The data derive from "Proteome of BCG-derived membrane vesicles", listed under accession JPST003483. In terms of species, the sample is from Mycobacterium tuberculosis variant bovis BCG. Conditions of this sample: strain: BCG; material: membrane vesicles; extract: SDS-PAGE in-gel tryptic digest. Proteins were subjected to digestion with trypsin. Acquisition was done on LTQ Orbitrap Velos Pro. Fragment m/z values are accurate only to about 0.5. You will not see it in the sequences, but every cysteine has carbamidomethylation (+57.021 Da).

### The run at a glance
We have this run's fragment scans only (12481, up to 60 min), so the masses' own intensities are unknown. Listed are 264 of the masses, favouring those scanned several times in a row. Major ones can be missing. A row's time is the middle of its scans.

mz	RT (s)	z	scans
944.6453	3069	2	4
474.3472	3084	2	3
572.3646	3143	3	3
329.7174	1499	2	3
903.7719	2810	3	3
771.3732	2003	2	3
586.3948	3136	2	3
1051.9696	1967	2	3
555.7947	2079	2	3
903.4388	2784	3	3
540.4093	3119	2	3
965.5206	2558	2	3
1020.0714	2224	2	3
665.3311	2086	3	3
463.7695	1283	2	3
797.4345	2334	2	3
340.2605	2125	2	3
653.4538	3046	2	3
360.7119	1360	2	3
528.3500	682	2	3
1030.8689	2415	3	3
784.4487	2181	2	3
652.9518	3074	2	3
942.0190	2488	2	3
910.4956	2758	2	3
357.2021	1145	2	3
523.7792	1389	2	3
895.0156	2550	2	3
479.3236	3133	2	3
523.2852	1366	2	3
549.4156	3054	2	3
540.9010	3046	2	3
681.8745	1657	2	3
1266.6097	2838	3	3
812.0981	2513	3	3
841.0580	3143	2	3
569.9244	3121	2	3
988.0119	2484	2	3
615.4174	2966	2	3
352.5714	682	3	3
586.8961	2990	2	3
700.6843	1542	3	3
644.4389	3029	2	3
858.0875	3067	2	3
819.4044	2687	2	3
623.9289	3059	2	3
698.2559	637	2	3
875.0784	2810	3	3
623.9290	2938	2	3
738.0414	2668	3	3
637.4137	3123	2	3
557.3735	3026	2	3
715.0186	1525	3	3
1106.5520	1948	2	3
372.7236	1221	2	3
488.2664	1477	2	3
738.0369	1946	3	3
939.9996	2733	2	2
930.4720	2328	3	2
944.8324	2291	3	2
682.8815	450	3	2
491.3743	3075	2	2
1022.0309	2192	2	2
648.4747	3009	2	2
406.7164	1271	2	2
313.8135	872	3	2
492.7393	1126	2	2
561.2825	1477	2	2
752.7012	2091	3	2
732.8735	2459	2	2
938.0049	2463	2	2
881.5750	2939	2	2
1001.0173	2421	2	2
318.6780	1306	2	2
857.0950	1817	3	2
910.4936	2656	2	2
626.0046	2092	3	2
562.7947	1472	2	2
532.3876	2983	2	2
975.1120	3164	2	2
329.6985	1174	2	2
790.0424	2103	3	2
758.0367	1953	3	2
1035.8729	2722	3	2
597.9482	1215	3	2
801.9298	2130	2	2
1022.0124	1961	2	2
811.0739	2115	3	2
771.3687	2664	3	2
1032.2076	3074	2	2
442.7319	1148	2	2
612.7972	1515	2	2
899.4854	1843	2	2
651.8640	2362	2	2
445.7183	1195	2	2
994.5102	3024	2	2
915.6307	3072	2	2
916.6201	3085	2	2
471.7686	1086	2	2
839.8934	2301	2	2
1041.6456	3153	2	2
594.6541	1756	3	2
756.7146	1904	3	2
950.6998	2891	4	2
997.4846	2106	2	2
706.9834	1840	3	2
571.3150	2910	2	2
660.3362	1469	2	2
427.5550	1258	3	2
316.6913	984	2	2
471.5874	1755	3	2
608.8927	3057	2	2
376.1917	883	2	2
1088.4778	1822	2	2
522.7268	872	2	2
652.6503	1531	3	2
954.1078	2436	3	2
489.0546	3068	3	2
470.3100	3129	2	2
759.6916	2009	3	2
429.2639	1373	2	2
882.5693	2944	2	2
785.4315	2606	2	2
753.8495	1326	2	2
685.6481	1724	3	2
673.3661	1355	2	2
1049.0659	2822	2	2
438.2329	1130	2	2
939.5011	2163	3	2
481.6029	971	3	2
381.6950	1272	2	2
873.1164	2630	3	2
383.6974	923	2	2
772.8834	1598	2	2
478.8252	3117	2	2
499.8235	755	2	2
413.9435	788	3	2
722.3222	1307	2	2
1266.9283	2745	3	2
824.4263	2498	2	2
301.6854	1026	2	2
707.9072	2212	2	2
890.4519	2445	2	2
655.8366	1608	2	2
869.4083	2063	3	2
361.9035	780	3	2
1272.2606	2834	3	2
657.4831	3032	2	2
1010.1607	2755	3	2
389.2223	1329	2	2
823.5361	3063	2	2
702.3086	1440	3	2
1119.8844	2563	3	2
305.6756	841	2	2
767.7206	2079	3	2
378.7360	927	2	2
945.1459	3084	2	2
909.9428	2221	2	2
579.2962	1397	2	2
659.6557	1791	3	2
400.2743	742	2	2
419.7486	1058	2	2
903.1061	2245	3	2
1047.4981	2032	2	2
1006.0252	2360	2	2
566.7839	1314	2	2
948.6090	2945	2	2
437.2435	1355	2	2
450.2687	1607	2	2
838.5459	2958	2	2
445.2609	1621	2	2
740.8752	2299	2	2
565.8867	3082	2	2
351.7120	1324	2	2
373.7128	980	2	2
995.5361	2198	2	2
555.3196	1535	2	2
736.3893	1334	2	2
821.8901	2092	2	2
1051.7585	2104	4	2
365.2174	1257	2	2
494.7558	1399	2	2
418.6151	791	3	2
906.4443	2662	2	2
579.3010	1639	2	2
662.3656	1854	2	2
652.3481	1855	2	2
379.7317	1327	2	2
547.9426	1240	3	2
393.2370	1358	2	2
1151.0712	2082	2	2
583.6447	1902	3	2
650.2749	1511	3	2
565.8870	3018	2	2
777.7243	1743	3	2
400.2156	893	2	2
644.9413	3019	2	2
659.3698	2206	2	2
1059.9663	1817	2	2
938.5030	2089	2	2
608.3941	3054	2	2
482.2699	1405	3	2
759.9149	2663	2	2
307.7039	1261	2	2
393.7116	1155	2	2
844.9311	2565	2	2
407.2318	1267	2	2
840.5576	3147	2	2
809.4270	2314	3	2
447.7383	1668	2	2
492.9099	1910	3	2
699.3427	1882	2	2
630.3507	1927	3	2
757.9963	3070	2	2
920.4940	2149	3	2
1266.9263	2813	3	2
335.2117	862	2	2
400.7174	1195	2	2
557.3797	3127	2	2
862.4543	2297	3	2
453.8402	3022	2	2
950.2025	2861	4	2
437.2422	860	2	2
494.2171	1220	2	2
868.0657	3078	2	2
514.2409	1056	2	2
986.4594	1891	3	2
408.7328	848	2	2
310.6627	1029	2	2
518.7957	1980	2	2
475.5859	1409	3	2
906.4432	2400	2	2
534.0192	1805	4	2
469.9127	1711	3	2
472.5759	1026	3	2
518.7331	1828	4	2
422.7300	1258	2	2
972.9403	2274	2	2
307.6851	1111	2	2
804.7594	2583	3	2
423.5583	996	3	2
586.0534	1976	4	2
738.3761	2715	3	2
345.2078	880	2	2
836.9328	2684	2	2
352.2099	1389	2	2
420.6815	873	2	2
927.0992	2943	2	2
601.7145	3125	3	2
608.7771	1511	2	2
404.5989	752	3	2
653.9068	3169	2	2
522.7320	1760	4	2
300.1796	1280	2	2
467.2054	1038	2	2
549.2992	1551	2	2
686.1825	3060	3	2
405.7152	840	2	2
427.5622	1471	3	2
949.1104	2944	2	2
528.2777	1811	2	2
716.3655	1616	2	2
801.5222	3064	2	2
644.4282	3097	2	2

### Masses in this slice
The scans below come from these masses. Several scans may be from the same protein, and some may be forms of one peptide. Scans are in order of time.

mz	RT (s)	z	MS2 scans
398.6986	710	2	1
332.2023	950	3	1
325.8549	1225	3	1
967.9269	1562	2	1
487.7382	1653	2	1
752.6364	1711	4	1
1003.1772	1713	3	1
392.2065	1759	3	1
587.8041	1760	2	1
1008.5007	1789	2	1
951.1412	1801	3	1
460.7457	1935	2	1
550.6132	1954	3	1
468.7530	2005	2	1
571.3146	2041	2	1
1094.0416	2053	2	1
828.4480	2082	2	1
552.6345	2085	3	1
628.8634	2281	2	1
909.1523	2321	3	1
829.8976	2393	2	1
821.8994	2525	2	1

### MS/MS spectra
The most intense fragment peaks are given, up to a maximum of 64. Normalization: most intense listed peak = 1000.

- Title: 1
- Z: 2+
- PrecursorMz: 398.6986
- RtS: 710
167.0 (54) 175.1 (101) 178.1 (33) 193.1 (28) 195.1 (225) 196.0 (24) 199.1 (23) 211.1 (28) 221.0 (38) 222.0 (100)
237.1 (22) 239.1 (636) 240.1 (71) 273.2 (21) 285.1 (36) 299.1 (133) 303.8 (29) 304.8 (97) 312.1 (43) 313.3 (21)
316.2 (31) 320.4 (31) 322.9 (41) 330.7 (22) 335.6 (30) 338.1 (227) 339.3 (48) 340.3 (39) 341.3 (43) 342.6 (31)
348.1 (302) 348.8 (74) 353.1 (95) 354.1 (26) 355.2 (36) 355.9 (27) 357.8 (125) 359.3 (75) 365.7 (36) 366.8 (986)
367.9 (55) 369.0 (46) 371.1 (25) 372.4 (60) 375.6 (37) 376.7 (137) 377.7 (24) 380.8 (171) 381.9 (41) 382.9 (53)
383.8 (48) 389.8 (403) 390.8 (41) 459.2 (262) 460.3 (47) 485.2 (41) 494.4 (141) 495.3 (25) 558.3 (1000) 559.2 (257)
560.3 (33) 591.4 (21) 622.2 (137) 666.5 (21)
Possible identities: unidentified

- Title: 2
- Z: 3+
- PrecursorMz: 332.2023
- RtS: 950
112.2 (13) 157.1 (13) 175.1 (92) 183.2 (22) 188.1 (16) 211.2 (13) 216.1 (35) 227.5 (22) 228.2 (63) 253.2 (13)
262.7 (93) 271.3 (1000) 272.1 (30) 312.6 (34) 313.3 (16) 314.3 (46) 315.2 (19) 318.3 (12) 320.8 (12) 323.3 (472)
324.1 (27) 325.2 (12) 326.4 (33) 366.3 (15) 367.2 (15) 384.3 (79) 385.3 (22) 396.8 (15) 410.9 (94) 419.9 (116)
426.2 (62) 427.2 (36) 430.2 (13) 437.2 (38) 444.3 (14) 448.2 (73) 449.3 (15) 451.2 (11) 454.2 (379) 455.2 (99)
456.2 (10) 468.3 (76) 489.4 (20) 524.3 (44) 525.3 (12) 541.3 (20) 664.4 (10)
Possible identities:
1. RAPEPIRR (prob. 99%)
From: Secreted protein (A4S10_00406, A0A045J2K4)
Peak identities: 271.3 -> y4^2, 454.2 -> b4, 419.9 -> y7^2, 455.2 -> b4 M+1, 410.9 -> b7^2 or y7-H2O^2, 175.1 -> y1, 384.3 -> y6^2, 228.2 -> b2, 314.3 -> y2-NH3, 524.3 -> y4-NH3, 437.2 -> b4-NH3, 326.4 -> prec-H2O^3, 525.3 -> y4-NH3 M+1

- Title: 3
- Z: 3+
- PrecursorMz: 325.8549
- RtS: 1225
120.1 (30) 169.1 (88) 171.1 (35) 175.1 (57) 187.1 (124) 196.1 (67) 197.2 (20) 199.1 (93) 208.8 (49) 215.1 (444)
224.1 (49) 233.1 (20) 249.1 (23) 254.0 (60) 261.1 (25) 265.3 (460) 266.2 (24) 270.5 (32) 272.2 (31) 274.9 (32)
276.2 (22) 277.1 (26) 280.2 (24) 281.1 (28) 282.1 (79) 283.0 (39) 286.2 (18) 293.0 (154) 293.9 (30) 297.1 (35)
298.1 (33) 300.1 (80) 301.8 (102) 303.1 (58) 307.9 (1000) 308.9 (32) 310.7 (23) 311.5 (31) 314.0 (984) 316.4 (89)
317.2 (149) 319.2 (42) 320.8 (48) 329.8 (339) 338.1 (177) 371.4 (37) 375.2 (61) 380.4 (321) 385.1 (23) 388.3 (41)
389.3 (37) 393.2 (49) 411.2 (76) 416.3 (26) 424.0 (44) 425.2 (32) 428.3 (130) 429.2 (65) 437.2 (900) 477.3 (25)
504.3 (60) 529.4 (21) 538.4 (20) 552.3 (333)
Possible identities:
1. ESTEILKR (prob. 99%)
From: Secreted protein (A4S10_00406, A0A045J2K4)
Peak identities: 265.3 -> y4^2, 215.1 -> b4-H2O^2, 329.8 -> y5^2, 380.4 -> y6^2, 199.1 -> b2-H2O, 303.1 -> y2, 175.1 -> y1, 416.3 -> y3, 529.4 -> y4

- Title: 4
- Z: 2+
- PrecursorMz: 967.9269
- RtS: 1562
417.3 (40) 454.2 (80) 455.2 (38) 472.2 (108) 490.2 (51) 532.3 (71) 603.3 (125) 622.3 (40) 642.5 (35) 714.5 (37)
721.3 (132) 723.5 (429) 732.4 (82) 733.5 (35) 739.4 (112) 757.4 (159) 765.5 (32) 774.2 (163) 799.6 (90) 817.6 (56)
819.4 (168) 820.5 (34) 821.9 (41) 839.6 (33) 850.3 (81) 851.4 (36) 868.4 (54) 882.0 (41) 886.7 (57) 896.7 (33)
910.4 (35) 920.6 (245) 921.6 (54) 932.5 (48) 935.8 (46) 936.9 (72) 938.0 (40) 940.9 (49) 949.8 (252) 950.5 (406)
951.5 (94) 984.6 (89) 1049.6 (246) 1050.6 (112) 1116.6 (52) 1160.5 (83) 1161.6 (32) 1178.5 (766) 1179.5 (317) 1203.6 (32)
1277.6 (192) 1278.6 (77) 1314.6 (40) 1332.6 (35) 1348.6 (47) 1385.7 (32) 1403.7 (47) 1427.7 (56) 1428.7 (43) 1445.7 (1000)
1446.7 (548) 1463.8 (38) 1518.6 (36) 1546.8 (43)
Possible identities:
1. DGESTPAVEETSEADIER (prob. 99%)
From: Phosphatidylglycerol--prolipoprotein diacylglyceryl transferase (lgt, P9WK93)
Peak identities: 1445.7 -> y13, 1178.5 -> y10, 1446.7 -> y13 M+1, 723.5 -> y13^2, 1179.5 -> y10 M+1, 1049.6 -> y9, 920.6 -> y8, 1277.6 -> y11, 819.4 -> y7, 774.2 -> y14^2, 757.4 -> b8, 603.3 -> y5, 1050.6 -> y9 M+1, 739.4 -> b8-H2O, 472.2 -> b5-H2O, 1160.5 -> y10-H2O, 732.4 -> y6, 1278.6 -> y11 M+1, 532.3 -> y4, 817.6 -> y15^2, 1427.7 -> y13-H2O, 921.6 -> y8 M+1, 868.4 -> b9-H2O, 1116.6 -> b11, 490.2 -> b5, 1403.7 -> b14, 1348.6 -> y12, 1546.8 -> y14, 882.0 -> y16^2, 1314.6 -> b13-H2O, 417.3 -> y3, 1518.6 -> b15, 1332.6 -> b13, 733.5 -> y6 M+1, 910.4 -> y17^2, 820.5 -> y7 M+1, 1385.7 -> b14-H2O, 1203.6 -> b12

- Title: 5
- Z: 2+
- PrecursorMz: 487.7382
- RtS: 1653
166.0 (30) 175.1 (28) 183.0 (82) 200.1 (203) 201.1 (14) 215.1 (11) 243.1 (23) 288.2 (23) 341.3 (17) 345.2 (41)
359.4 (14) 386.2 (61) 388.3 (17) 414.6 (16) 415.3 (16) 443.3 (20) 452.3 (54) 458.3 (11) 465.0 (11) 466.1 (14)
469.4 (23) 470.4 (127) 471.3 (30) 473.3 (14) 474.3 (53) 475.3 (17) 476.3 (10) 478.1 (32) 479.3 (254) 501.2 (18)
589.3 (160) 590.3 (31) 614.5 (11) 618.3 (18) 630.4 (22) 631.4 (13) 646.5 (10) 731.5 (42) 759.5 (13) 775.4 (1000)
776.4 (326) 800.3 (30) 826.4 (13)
Possible identities:
1. AQWDEGLR (prob. 99%)
From: Secreted protein (A4S10_00406, A0A045J2K4)
Peak identities: 775.4 -> y6, 776.4 -> y6 M+1, 200.1 -> b2, 589.3 -> y5, 183.0 -> b2-NH3, 386.2 -> b3, 452.3 -> y7^2, 474.3 -> y4, 345.2 -> y3, 590.3 -> y5 M+1, 800.3 -> b7, 175.1 -> y1, 288.2 -> y2, 630.4 -> b5, 443.3 -> y7-H2O^2, 475.3 -> y4 M+1

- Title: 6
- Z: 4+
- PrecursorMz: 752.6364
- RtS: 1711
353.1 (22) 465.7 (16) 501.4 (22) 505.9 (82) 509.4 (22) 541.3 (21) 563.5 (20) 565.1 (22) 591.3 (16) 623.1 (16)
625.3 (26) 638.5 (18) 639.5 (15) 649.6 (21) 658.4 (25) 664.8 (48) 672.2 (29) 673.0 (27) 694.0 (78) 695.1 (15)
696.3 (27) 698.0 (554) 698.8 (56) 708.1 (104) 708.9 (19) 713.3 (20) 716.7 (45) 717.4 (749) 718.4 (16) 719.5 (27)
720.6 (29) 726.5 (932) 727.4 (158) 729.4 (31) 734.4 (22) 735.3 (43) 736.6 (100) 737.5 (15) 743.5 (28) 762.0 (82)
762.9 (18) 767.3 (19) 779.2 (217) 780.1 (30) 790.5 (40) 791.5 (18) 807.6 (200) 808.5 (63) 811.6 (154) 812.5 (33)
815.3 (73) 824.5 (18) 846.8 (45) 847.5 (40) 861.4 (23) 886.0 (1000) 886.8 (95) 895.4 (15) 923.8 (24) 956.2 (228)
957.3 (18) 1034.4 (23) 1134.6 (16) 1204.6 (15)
Possible identities:
1. AAPIPDPAKPDELAVAGPGDDPAEPDGIRR (prob. 99%)
From: Phosphatidylglycerol--prolipoprotein diacylglyceryl transferase (lgt, P9WK93)
Peak identities: 886.0 -> y26^3, 726.5 -> y14^2, 698.0 -> y13^2, 956.2 -> y28^3, 779.2 -> b16^2, 807.6 -> b17^2, 811.6 -> y16^2, 762.0 -> y15^2, 505.9 -> y9^2, 694.0 -> b14^2, 743.5 -> b15^2, 658.4 -> b13^2, 861.4 -> b9, 353.1 -> b4, 501.4 -> y4, 563.5 -> y10^2

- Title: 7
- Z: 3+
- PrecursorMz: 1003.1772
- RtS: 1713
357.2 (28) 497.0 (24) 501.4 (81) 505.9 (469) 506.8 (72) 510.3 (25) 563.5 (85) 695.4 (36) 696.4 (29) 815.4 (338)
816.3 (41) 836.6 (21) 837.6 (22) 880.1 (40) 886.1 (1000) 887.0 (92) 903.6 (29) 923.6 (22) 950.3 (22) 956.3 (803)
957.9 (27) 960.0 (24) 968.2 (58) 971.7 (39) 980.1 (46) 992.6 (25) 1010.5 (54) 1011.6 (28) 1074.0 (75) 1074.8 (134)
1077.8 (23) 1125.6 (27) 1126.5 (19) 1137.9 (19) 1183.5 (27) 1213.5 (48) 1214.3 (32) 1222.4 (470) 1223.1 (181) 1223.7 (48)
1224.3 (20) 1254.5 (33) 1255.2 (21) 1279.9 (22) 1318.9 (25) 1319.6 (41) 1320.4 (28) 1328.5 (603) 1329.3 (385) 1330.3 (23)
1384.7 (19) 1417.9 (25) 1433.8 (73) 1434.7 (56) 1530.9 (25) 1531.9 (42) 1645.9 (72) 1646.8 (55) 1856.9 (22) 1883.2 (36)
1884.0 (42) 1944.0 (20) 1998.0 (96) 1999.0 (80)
Same neutral mass as scan 6, in a different charge state and at about the same time. Recurring here: scan 6's y4, y9^2, y10^2, y26^3 and y28^3.
Possible identities:
1. AAPIPDPAKPDELAVAGPGDDPAEPDGIRR (prob. 90%)
From: Phosphatidylglycerol--prolipoprotein diacylglyceryl transferase (lgt, P9WK93)
Peak identities: 886.1 -> y26^3, 956.3 -> y28^3, 1328.5 -> y26^2, 1222.4 -> y24^2, 505.9 -> y9^2, 815.4 -> y24^3, 1998.0 -> b21, 563.5 -> y10^2, 501.4 -> y4, 1999.0 -> b21 M+1, 1074.0 -> y21^2, 968.2 -> y19^2, 1010.5 -> y9, 1884.0 -> b20 M+1, 1883.2 -> b20, 695.4 -> y6-H2O, 903.6 -> y18^2, 357.2 -> y6^2, 1011.6 -> y9 M+1, 1125.6 -> y10, 992.6 -> y9-H2O, 1279.9 -> y25^2, 923.6 -> y27^3, 1126.5 -> y10 M+1

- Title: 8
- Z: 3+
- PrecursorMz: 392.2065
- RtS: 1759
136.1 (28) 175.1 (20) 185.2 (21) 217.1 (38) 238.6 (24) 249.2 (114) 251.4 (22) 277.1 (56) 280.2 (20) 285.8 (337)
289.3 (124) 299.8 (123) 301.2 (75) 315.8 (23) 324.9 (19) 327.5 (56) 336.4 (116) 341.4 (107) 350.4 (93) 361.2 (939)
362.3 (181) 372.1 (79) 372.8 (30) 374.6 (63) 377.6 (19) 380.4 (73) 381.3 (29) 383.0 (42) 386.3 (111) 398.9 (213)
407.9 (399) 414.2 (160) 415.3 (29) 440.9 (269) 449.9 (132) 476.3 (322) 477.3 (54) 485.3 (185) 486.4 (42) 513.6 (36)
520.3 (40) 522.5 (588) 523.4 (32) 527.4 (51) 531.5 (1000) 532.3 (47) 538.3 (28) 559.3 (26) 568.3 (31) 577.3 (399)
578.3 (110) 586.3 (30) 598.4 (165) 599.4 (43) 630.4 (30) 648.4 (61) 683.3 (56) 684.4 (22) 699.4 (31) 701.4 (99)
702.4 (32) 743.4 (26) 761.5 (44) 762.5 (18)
Possible identities:
1. LYHLATDWR (prob. 99%)
From: Phosphatidylglycerol--prolipoprotein diacylglyceryl transferase (lgt, P9WK93)
Peak identities: 531.5 -> y8^2, 361.2 -> y2, 522.5 -> y8-H2O^2, 577.3 -> y4, 407.9 -> b7^2, 476.3 -> y3, 440.9 -> y7-H2O^2, 398.9 -> b7-H2O^2, 362.3 -> y2 M+1, 598.4 -> b5, 414.2 -> b3, 449.9 -> y7^2, 289.3 -> y4^2, 299.8 -> b5^2, 249.2 -> a2, 578.3 -> y4 M+1, 341.4 -> b6-H2O^2, 350.4 -> b6^2, 648.4 -> y5, 277.1 -> b2, 477.3 -> y3 M+1, 527.4 -> b4, 761.5 -> y6, 599.4 -> b5 M+1, 699.4 -> b6, 630.4 -> y5-H2O, 415.3 -> b3 M+1, 136.1 -> Imm-Y, 559.3 -> y4-H2O, 743.4 -> y6-H2O, 175.1 -> y1, 762.5 -> y6 M+1

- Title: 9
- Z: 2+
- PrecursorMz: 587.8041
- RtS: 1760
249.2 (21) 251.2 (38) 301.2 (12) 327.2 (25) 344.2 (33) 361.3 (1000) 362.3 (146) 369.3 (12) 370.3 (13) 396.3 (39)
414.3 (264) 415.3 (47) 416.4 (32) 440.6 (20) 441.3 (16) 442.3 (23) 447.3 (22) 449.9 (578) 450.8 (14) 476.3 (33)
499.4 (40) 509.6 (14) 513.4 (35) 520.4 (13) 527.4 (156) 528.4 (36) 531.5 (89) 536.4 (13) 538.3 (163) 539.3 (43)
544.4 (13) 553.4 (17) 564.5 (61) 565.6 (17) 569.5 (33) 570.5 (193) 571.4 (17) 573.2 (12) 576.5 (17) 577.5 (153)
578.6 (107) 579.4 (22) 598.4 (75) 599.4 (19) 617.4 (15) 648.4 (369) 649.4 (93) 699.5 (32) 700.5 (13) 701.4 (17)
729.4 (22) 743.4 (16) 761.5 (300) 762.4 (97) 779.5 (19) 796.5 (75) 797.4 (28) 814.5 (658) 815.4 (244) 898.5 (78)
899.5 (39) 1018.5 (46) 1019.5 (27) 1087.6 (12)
The same neutral mass as scan 8, in a different charge state and at about the same time. Recurring here: that scan's b6, y2, y3, y4, y5, y6, y7^2 and y8^2.
Possible identities:
1. LYHLATDWR (prob. 99%)
From: Phosphatidylglycerol--prolipoprotein diacylglyceryl transferase (lgt, P9WK93)
Peak identities: 361.3 -> y2, 814.5 -> b7, 449.9 -> y7^2, 648.4 -> y5, 761.5 -> y6, 414.3 -> b3, 815.4 -> b7 M+1, 527.4 -> b4, 577.5 -> y4, 362.3 -> y2 M+1, 762.4 -> y6 M+1, 649.4 -> y5 M+1, 531.5 -> y8^2, 898.5 -> y7, 796.5 -> b7-H2O, 598.4 -> b5, 415.3 -> b3 M+1, 499.4 -> a4, 396.3 -> b3-H2O, 899.5 -> y7 M+1, 528.4 -> b4 M+1, 476.3 -> y3, 344.2 -> y2-NH3, 699.5 -> b6, 797.4 -> b7-H2O M+1, 249.2 -> a2, 599.4 -> b5 M+1, 700.5 -> b6 M+1

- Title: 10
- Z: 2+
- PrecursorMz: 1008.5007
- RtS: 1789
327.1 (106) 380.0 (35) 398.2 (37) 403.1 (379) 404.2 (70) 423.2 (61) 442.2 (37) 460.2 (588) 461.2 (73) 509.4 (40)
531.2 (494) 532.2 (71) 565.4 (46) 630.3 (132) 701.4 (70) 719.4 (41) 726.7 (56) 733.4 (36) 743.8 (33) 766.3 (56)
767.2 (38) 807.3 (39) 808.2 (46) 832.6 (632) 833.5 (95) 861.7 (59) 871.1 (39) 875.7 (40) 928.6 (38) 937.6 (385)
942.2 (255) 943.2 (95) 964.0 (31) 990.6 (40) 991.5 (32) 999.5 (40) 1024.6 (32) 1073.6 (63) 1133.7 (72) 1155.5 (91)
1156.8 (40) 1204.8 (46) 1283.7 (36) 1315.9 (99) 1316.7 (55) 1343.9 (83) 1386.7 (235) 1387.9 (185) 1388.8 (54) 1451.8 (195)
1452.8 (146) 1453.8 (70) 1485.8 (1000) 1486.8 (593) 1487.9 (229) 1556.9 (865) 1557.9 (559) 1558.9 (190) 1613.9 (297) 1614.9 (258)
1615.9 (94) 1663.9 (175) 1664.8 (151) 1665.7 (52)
Possible identities:
1. AAPIPDPAKPDELAVAGPGDD (prob. 99%)
From: Phosphatidylglycerol--prolipoprotein diacylglyceryl transferase (lgt, P9WK93)
Peak identities: 1485.8 -> b15, 1556.9 -> b16, 832.6 -> y17^2, 1486.8 -> b15 M+1, 460.2 -> y5, 1557.9 -> b16 M+1, 531.2 -> y6, 937.6 -> y19^2, 403.1 -> y4, 1613.9 -> b17, 1614.9 -> b17 M+1, 942.2 -> b20^2, 1386.7 -> b14, 1451.8 -> y15, 1387.9 -> b14 M+1, 1663.9 -> y17, 1664.8 -> y17 M+1, 1452.8 -> y15 M+1, 630.3 -> y7, 1315.9 -> b13, 1155.5 -> y12, 461.2 -> y5 M+1, 532.2 -> y6 M+1, 404.2 -> y4 M+1, 701.4 -> y8, 1073.6 -> b11, 1316.7 -> b13 M+1, 565.4 -> b6, 999.5 -> prec-H2O^2, 928.6 -> y19-H2O^2, 442.2 -> y5-H2O, 733.4 -> b8, 1283.7 -> y13, 964.0 -> y20-H2O^2

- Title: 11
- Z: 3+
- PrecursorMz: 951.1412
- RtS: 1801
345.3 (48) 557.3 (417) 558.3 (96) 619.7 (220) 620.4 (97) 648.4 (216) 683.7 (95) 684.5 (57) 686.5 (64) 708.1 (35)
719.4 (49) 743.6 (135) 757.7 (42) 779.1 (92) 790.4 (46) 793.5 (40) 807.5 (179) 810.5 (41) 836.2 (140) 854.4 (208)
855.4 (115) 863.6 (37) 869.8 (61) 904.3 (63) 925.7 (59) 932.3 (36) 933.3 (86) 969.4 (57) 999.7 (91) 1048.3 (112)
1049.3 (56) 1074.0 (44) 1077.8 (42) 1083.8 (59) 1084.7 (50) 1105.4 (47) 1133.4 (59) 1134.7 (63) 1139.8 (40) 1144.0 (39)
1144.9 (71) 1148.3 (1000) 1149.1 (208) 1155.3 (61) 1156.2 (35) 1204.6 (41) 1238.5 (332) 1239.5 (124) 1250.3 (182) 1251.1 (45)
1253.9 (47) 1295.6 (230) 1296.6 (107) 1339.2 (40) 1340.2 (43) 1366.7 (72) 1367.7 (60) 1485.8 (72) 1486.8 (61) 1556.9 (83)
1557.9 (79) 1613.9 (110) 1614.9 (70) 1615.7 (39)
Against scan 7, the neutral mass is about 156.11 Da lighter. Shifted by that mass, divided by the ion's charge: scan 7's y4 to 345.3 (y3 here), y9 to 854.4 (y8 here), y10 to 969.4 (y9 here), y24^2 to 1144.0 (y23^2 here), y26^2 to 1250.3 (y25^2 here).
Possible identities:
1. AAPIPDPAKPDELAVAGPGDDPAEPDGIR (prob. 99%)
From: Phosphatidylglycerol--prolipoprotein diacylglyceryl transferase (lgt, P9WK93)
Peak identities: 1148.3 -> b24^2, 557.3 -> y5, 1238.5 -> y12, 1295.6 -> y13, 619.7 -> y12^2, 648.4 -> y13^2, 854.4 -> y8, 1250.3 -> y25^2, 807.5 -> b17^2, 743.6 -> b15^2, 1239.5 -> y12 M+1, 855.4 -> y8 M+1, 1048.3 -> b22^2, 1613.9 -> b17, 1296.6 -> y13 M+1, 558.3 -> y5 M+1, 683.7 -> y14^2, 779.1 -> b16^2, 999.7 -> b21^2, 933.3 -> b20-H2O^2 or b20-NH3^2, 1556.9 -> b16, 1557.9 -> b16 M+1, 1485.8 -> b15, 1366.7 -> y14, 1614.9 -> b17 M+1, 686.5 -> y6, 1486.8 -> b15 M+1, 1367.7 -> y14 M+1, 969.4 -> y9, 345.3 -> y3, 1339.2 -> b28^2, 1144.0 -> y23^2

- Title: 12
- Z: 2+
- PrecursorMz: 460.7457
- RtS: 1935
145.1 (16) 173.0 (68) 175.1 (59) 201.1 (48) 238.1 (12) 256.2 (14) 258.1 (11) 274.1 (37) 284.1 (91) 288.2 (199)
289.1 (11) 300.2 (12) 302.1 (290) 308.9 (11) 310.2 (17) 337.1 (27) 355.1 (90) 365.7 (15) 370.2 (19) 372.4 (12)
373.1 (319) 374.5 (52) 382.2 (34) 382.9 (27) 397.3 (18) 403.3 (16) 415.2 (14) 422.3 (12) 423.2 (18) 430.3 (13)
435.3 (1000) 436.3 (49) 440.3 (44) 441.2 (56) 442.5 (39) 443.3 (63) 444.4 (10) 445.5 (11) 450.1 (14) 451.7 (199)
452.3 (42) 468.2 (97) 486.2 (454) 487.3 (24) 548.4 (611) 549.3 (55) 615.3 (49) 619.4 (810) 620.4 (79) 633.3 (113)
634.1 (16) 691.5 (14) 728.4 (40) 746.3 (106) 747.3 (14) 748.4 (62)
Possible identities:
1. DGEALFLR (prob. 99%)
From: Single-stranded DNA-binding protein (ssb, P9WGD5)
Peak identities: 435.3 -> y3, 619.4 -> y5, 548.4 -> y4, 486.2 -> b5, 373.1 -> b4, 302.1 -> b3, 451.7 -> prec-H2O^2, 288.2 -> y2, 633.3 -> b6, 746.3 -> b7, 468.2 -> b5-H2O, 284.1 -> b3-H2O, 355.1 -> b4-H2O, 620.4 -> y5 M+1, 173.0 -> b2, 748.4 -> y6, 175.1 -> y1, 549.3 -> y4 M+1, 436.3 -> y3 M+1, 615.3 -> b6-H2O, 728.4 -> b7-H2O, 274.1 -> a3, 487.3 -> b5 M+1, 634.1 -> b6 M+1, 747.3 -> b7 M+1

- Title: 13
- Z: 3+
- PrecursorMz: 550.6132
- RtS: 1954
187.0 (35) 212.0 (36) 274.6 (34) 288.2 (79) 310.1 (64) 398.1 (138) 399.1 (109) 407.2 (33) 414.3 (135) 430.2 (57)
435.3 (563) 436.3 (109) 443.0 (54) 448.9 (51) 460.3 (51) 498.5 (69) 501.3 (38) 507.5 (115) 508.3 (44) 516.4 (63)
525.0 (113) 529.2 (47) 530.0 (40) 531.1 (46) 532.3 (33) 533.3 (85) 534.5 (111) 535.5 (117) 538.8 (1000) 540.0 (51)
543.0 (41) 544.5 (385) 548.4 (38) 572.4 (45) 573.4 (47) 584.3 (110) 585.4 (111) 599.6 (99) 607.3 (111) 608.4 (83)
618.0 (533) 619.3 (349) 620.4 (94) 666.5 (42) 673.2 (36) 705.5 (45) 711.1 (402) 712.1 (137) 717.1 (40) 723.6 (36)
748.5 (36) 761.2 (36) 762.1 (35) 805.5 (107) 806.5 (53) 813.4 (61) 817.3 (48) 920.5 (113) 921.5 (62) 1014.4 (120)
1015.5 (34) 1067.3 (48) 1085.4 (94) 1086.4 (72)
Compared with scan 12, this peptide measures about 729.34 Da heavier. Shared peaks include scan 12's y2, y3, y4, y5 and y6.
Possible identities:
1. QTGEWKDGEALFLR (prob. 99%)
From: Single-stranded DNA-binding protein (ssb, P9WGD5)
Peak identities: 435.3 -> y3, 618.0 -> y10^2, 711.1 -> y12^2, 544.5 -> prec-H2O^3, 619.3 -> y5, 398.1 -> b4-H2O, 414.3 -> b7-H2O^2, 1014.4 -> b9-NH3, 507.5 -> b9-H2O^2, 525.0 -> y9^2, 920.5 -> y8, 585.4 -> b5-NH3, 584.3 -> b5-H2O, 436.3 -> y3 M+1, 805.5 -> y7, 599.6 -> b11-H2O^2 or b11-NH3^2, 1085.4 -> b10-NH3, 620.4 -> y5 M+1, 288.2 -> y2, 1086.4 -> b10-NH3 M+1, 921.5 -> y8 M+1, 806.5 -> y7 M+1, 548.4 -> y4, 748.5 -> y6, 212.0 -> b2-H2O, 1015.5 -> b9-NH3 M+1

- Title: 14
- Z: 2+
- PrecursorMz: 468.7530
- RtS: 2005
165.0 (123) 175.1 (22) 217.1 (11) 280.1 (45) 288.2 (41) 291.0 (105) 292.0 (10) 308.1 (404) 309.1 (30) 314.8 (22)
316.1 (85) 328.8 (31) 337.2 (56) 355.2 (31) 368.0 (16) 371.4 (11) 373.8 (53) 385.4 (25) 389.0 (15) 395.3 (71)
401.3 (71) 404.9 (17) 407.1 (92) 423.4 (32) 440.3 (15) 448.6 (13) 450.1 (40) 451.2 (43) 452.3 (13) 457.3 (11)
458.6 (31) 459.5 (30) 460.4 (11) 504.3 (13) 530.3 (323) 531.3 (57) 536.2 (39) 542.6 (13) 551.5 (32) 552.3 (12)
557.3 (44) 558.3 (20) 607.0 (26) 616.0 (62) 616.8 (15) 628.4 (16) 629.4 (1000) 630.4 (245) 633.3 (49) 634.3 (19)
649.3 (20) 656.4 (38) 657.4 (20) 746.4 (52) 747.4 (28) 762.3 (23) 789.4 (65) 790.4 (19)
Possible identities:
1. FCVELLR (prob. 99%)
From: Phosphatidylglycerol--prolipoprotein diacylglyceryl transferase (lgt, P9WK93)
Peak identities: 629.4 -> y5, 308.1 -> b2, 530.3 -> y4, 630.4 -> y5 M+1, 291.0 -> b2-NH3, 407.1 -> b3, 395.3 -> y6^2, 401.3 -> y3, 789.4 -> y6, 531.3 -> y4 M+1, 280.1 -> a2, 288.2 -> y2, 536.2 -> b4, 175.1 -> y1, 649.3 -> b5, 790.4 -> y6 M+1

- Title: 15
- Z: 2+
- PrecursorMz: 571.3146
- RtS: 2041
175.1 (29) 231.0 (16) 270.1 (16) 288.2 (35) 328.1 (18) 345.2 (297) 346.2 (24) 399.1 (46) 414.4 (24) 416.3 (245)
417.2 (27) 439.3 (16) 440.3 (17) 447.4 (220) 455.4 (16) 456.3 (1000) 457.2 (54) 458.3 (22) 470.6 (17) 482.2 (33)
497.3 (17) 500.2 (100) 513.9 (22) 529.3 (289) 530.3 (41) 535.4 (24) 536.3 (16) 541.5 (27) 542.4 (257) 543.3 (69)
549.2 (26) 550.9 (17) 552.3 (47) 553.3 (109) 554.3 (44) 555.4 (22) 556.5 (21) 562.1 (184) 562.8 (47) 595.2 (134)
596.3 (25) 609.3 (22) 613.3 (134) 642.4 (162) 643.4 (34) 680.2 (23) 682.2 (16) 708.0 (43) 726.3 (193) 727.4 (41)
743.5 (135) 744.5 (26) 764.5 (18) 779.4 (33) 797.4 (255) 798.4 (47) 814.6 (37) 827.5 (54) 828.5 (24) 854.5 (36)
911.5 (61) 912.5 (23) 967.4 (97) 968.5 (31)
Possible identities:
1. DDPATLIAGIR (prob. 99%)
From: Phosphatidylglycerol--prolipoprotein diacylglyceryl transferase (lgt, P9WK93)
Peak identities: 456.3 -> y9^2, 345.2 -> y3, 529.3 -> y5, 797.4 -> b8, 416.3 -> y4, 447.4 -> y9-H2O^2, 726.3 -> b7, 562.1 -> prec-H2O^2, 642.4 -> y6, 743.5 -> y7, 595.2 -> b6-H2O, 613.3 -> b6, 500.2 -> b5, 967.4 -> b10, 911.5 -> y9, 798.4 -> b8 M+1, 399.1 -> b4, 530.3 -> y5 M+1, 727.4 -> b7 M+1, 814.6 -> y8, 854.5 -> b9, 288.2 -> y2, 643.4 -> y6 M+1, 482.2 -> b5-H2O, 779.4 -> b8-H2O, 968.5 -> b10 M+1, 175.1 -> y1, 417.2 -> y4 M+1, 744.5 -> y7 M+1, 596.3 -> b6-H2O M+1, 912.5 -> y9 M+1, 513.9 -> y10^2, 231.0 -> b2, 270.1 -> y2-H2O

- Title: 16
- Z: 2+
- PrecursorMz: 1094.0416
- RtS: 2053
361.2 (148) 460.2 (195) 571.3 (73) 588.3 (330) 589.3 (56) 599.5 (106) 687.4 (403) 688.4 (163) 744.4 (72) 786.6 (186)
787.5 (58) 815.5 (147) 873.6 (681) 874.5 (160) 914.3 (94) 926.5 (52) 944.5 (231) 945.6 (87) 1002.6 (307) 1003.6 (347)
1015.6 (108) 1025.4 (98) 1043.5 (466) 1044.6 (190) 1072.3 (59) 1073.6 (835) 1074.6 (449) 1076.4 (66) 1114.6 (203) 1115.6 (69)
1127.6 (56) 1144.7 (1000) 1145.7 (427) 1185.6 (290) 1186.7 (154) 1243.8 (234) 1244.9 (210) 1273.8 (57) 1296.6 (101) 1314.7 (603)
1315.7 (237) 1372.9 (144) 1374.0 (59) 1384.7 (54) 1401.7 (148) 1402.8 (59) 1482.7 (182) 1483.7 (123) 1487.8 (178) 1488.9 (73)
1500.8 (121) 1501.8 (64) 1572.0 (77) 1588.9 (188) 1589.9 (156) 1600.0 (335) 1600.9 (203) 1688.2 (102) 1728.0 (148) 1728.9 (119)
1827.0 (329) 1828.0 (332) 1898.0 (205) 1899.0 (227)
Possible identities:
1. AEVAEVTDEVAAESVVQVADR (prob. 99%)
From: Phosphatidylglycerol--prolipoprotein diacylglyceryl transferase (lgt, P9WK93)
Peak identities: 1144.7 -> y11, 1073.6 -> y10, 873.6 -> y8, 1314.7 -> b13, 1043.5 -> b10, 1074.6 -> y10 M+1, 1145.7 -> y11 M+1, 687.4 -> y6, 1600.0 -> b16, 1828.0 -> b18 M+1, 588.3 -> y5, 1827.0 -> b18, 1002.6 -> y9, 1185.6 -> b12, 1315.7 -> b13 M+1, 1243.8 -> y12, 944.5 -> b9, 1899.0 -> b19 M+1, 1244.9 -> y12 M+1, 1898.0 -> b19, 1114.6 -> b11, 1600.9 -> b16 M+1, 460.2 -> y4, 1044.6 -> b10 M+1, 1588.9 -> y15, 786.6 -> y7, 1482.7 -> b15-H2O, 1487.8 -> y14, 688.4 -> y6 M+1, 874.5 -> y8 M+1, 1589.9 -> y15 M+1, 1186.7 -> b12 M+1, 361.2 -> y3, 1728.0 -> b17, 1401.7 -> b14, 815.5 -> b8, 1372.9 -> y13, 1483.7 -> b15-H2O M+1, 1500.8 -> b15, 1728.9 -> b17 M+1, 1015.6 -> a10, 599.5 -> b6, 1296.6 -> b13-H2O, 945.6 -> b9 M+1, 1488.9 -> y14 M+1, 744.4 -> y14^2, 1115.6 -> b11 M+1, 1501.8 -> b15 M+1, 1402.8 -> b14 M+1, 1374.0 -> y13 M+1, 589.3 -> y5 M+1, 1127.6 -> y11-NH3, 1384.7 -> b14-NH3, 926.5 -> b9-H2O

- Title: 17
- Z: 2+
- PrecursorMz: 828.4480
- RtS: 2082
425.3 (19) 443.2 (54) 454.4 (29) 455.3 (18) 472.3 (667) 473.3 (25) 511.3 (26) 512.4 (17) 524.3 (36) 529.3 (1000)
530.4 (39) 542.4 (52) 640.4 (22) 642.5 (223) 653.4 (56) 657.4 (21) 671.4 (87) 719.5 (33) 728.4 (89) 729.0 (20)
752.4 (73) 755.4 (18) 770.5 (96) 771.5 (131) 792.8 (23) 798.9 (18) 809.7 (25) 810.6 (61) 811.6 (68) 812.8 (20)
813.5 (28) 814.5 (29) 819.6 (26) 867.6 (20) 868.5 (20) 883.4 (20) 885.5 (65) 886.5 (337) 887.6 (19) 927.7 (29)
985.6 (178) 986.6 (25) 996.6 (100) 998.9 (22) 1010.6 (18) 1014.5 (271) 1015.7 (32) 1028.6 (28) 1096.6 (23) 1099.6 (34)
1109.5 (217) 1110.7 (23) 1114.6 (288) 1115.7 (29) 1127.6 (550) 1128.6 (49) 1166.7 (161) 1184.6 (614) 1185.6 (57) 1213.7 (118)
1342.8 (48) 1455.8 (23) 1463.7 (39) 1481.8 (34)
Possible identities:
1. TVIEVEVDEIGPSLR (prob. 99%)
From: Single-stranded DNA-binding protein (ssb, P9WGD5)
Peak identities: 529.3 -> y5, 472.3 -> y4, 1184.6 -> b11, 1127.6 -> b10, 886.5 -> y8, 1114.6 -> y10, 1014.5 -> b9, 642.5 -> y6, 1109.5 -> b10-H2O, 985.6 -> y9, 1166.7 -> b11-H2O, 771.5 -> y7, 1213.7 -> y11, 996.6 -> b9-H2O, 770.5 -> b7, 728.4 -> y13^2, 671.4 -> b6, 752.4 -> b7-H2O, 885.5 -> b8, 1185.6 -> b11 M+1, 653.4 -> b6-H2O, 542.4 -> b5, 1128.6 -> b10 M+1, 1342.8 -> y12, 530.4 -> y5 M+1, 524.3 -> b5-H2O, 1099.6 -> a10, 1481.8 -> b14, 1115.7 -> y10 M+1, 819.6 -> prec-H2O^2, 511.3 -> y5-H2O, 473.3 -> y4 M+1, 1096.6 -> y10-H2O, 1110.7 -> b10-H2O M+1, 1455.8 -> y13, 887.6 -> y8 M+1, 425.3 -> b4-H2O

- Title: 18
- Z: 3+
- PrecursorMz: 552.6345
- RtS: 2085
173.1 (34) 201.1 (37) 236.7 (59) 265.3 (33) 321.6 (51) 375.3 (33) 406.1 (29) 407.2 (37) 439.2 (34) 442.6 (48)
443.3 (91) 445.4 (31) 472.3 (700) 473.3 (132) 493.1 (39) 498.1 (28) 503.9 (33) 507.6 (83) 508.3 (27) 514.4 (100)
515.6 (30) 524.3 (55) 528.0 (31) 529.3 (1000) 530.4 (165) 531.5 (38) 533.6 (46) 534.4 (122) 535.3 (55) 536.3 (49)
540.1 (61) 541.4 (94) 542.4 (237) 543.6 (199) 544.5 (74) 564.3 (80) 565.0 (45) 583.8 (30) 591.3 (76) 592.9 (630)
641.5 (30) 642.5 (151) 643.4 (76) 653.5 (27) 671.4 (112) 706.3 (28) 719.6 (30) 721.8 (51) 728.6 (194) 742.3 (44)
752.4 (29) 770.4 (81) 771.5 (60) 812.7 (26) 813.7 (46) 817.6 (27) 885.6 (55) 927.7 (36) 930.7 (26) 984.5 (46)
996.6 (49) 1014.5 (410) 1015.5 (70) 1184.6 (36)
Same neutral mass as scan 17, in a different charge state and at about the same time. The peaks in common include scan 17's b7, b8, b9, b11, y4, y5, y6 and y13^2.
Possible identities:
1. TVIEVEVDEIGPSLR (prob. 99%)
From: Single-stranded DNA-binding protein (ssb, P9WGD5)
Peak identities: 529.3 -> y5, 472.3 -> y4, 592.9 -> b11^2, 1014.5 -> b9, 542.4 -> b5, 728.6 -> y13^2, 530.4 -> y5 M+1, 642.5 -> y6, 473.3 -> y4 M+1, 671.4 -> b6, 514.4 -> a5, 443.3 -> b4, 507.6 -> b9^2, 770.4 -> b7, 564.3 -> b10^2, 1015.5 -> b9 M+1, 236.7 -> y4^2, 885.6 -> b8, 524.3 -> b5-H2O, 201.1 -> b2, 1184.6 -> b11, 173.1 -> a2, 375.3 -> y3, 265.3 -> y5^2, 641.5 -> b12^2, 752.4 -> b7-H2O

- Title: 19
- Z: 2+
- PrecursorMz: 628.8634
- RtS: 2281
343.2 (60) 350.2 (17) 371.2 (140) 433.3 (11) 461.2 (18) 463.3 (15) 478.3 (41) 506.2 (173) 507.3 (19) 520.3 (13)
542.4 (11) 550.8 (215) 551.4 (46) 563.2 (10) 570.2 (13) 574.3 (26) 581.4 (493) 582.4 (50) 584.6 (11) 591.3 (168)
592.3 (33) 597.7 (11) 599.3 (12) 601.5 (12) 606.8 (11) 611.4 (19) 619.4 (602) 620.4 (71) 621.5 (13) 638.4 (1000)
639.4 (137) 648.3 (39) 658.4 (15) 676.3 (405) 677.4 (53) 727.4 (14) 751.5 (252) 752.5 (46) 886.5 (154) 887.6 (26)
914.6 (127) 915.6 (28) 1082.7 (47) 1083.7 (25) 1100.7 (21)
Possible identities:
1. GVWYLGPLPVR (prob. 99%)
From: Phosphatidylglycerol--prolipoprotein diacylglyceryl transferase (lgt, P9WK93)
Peak identities: 638.4 -> y6, 619.4 -> b5, 581.4 -> y5, 676.3 -> b6, 751.5 -> y7, 550.8 -> y9^2, 506.2 -> b4, 591.3 -> a5, 886.5 -> b8, 371.2 -> y3, 639.4 -> y6 M+1, 914.6 -> y8, 343.2 -> b3, 677.4 -> b6 M+1, 582.4 -> y5 M+1, 1082.7 -> b10, 752.5 -> y7 M+1, 478.3 -> a4, 648.3 -> a6, 915.6 -> y8 M+1, 887.6 -> b8 M+1, 1100.7 -> y9, 507.3 -> b4 M+1, 658.4 -> b6-H2O

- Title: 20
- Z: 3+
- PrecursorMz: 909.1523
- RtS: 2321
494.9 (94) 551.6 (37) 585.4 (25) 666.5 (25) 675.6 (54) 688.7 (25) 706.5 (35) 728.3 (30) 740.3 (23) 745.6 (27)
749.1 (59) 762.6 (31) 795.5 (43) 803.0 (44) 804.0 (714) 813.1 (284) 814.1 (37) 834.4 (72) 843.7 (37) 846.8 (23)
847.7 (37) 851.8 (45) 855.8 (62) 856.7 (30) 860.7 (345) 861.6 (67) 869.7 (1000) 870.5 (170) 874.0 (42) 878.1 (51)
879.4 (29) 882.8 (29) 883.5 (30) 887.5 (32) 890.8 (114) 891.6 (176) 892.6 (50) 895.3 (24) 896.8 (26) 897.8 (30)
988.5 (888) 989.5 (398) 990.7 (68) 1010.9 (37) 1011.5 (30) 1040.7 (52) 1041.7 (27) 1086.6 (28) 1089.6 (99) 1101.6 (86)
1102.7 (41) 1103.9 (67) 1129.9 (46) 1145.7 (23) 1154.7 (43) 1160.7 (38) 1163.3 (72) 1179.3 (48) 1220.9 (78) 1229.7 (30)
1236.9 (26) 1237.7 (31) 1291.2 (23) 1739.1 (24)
Possible identities:
1. RPDLDLTGTAPVLFQIPGGAWTTGNK (prob. 90%)
From: Probable carboxylic ester hydrolase LipM (lipM, Q50681)
Peak identities: 869.7 -> b16^2, 988.5 -> y10, 804.0 -> b15-H2O^2, 989.5 -> y10 M+1, 860.7 -> b16-H2O^2, 813.1 -> b15^2, 891.6 -> y9, 494.9 -> y10^2, 1101.6 -> y11, 834.4 -> y8, 1103.9 -> b21^2, 749.1 -> b14^2, 675.6 -> b13^2, 1040.7 -> b10, 892.6 -> y9 M+1, 1179.3 -> y23^2, 1102.7 -> y11 M+1, 843.7 -> y16^2, 706.5 -> y6, 1229.7 -> y12, 1041.7 -> b10 M+1, 745.6 -> y14^2

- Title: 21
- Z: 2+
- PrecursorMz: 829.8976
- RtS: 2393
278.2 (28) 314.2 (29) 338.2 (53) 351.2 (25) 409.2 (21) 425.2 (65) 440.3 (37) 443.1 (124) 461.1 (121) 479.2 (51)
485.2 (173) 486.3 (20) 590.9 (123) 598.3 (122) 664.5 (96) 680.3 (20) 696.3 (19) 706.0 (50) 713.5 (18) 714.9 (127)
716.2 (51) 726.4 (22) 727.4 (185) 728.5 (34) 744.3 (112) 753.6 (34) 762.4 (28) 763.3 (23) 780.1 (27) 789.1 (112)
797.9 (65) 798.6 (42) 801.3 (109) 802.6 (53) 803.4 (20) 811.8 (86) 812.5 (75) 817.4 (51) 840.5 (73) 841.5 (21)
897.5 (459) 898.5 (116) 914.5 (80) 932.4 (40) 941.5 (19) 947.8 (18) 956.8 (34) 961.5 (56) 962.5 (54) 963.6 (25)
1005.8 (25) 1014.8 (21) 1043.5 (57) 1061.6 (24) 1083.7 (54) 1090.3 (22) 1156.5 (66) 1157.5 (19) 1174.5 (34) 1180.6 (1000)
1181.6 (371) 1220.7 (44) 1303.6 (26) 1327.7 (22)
Possible identities:
1. ETTM(+15.99)PWGLEIFYR (prob. 99%)
From: Phosphatidylglycerol--prolipoprotein diacylglyceryl transferase (lgt, P9WK93)
Peak identities: 1180.6 -> y9, 897.5 -> y7, 1181.6 -> y9 M+1, 727.4 -> y5, 485.2 -> y3, 714.9 -> y11^2, 590.9 -> y9^2, 598.3 -> y4, 461.1 -> b4-H2O, 898.5 -> y7 M+1, 744.3 -> b6-H2O, 801.3 -> b7-H2O, 664.5 -> y10^2, 914.5 -> b8-H2O, 840.5 -> y6, 1156.5 -> b10-H2O, 1043.5 -> b9-H2O, 1083.7 -> y8, 338.2 -> y2, 479.2 -> b4, 932.4 -> b8, 728.5 -> y5 M+1, 1174.5 -> b10, 314.2 -> b3-H2O, 762.4 -> b6, 1303.6 -> b11-H2O, 1061.6 -> b9, 1327.7 -> y10, 841.5 -> y6 M+1, 486.3 -> y3 M+1

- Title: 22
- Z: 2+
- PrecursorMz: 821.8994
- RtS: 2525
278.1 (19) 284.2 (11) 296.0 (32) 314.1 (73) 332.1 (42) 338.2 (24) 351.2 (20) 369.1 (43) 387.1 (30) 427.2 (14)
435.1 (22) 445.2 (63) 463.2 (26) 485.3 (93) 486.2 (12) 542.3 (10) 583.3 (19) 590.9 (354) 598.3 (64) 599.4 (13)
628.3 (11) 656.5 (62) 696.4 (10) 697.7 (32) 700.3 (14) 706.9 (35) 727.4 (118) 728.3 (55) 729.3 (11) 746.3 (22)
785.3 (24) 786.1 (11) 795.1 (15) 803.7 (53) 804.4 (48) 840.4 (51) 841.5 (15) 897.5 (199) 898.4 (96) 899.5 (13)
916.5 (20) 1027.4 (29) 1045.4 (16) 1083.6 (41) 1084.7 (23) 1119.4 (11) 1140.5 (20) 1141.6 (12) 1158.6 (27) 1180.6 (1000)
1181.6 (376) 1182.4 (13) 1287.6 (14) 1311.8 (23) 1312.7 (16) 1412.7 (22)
Compared with scan 21, the neutral mass is about 16.00 Da lighter. The peaks in common include that scan's y3, y4, y5, y6, y7, y8, y9 and y9^2. Shifted by that mass: scan 21's b4 to 463.2, b6 to 746.3, b9 to 1045.4, b10 to 1158.6, y10 to 1311.8.
Possible identities:
1. ETTMPWGLEIFYR (prob. 99%)
From: Phosphatidylglycerol--prolipoprotein diacylglyceryl transferase (lgt, P9WK93)
Peak identities: 1180.6 -> y9, 1181.6 -> y9 M+1, 590.9 -> y9^2, 897.5 -> y7, 727.4 -> y5, 485.3 -> y3, 314.1 -> b3-H2O, 598.3 -> y4, 445.2 -> b4-H2O, 656.5 -> y10^2, 840.4 -> y6, 332.1 -> b3, 1083.6 -> y8, 706.9 -> y11^2, 1027.4 -> b9-H2O, 1158.6 -> b10, 463.2 -> b4, 785.3 -> b7-H2O, 338.2 -> y2, 1311.8 -> y10, 1084.7 -> y8 M+1, 435.1 -> a4, 1412.7 -> y11, 746.3 -> b6, 1140.5 -> b10-H2O, 1045.4 -> b9, 1312.7 -> y10 M+1, 841.5 -> y6 M+1, 1287.6 -> b11-H2O, 599.4 -> y4 M+1, 1141.6 -> b10-H2O M+1, 486.2 -> y3 M+1, 786.1 -> b7-H2O M+1

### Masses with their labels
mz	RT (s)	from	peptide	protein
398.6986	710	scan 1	unlabelled	-
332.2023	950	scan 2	RAPEPIRR	Secreted protein (A0A045J2K4)
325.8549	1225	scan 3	ESTEILKR	Secreted protein (A0A045J2K4)
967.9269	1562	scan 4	DGESTPAVEETSEADIER	lgt
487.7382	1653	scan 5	AQWDEGLR	Secreted protein (A0A045J2K4)
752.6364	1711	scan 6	AAPIPDPAKPDELAVAGPGDDPAEPDGIRR	lgt
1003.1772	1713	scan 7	AAPIPDPAKPDELAVAGPGDDPAEPDGIRR	lgt
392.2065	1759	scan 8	LYHLATDWR	lgt
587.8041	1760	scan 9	LYHLATDWR	lgt
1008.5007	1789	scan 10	AAPIPDPAKPDELAVAGPGDD	lgt
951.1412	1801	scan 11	AAPIPDPAKPDELAVAGPGDDPAEPDGIR	lgt
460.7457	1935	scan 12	DGEALFLR	ssb
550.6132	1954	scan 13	QTGEWKDGEALFLR	ssb
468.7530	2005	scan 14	FCVELLR	lgt
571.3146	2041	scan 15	DDPATLIAGIR	lgt
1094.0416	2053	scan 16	AEVAEVTDEVAAESVVQVADR	lgt
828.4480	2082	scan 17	TVIEVEVDEIGPSLR	ssb
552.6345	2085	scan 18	TVIEVEVDEIGPSLR	ssb
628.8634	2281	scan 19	GVWYLGPLPVR	lgt
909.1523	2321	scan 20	RPDLDLTGTAPVLFQIPGGAWTTGNK	lipM
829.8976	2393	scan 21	ETTM(+15.99)PWGLEIFYR	lgt
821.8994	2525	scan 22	ETTMPWGLEIFYR	lgt

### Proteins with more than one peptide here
- Scans 2, 3 and 5: 3 peptides of Secreted protein (A4S10_00406, A0A045J2K4). These scans cover residues 48-55, 180-187 and 251-258 of its 284 residues.
- Scans 4, 6, 7, 8, 9, 10, 11, 14, 15, 16, 19, 21 and 22: 10 peptides of Phosphatidylglycerol--prolipoprotein diacylglyceryl transferase (lgt, P9WK93). These scans cover residues 14-24, 72-80, 157-169, 238-255, 335-373 and 420-449 of its 468 residues.
- Scans 12, 13, 17 and 18: 3 peptides of Single-stranded DNA-binding protein (ssb, P9WGD5). These scans cover residues 43-56 and 97-111 of its 164 residues.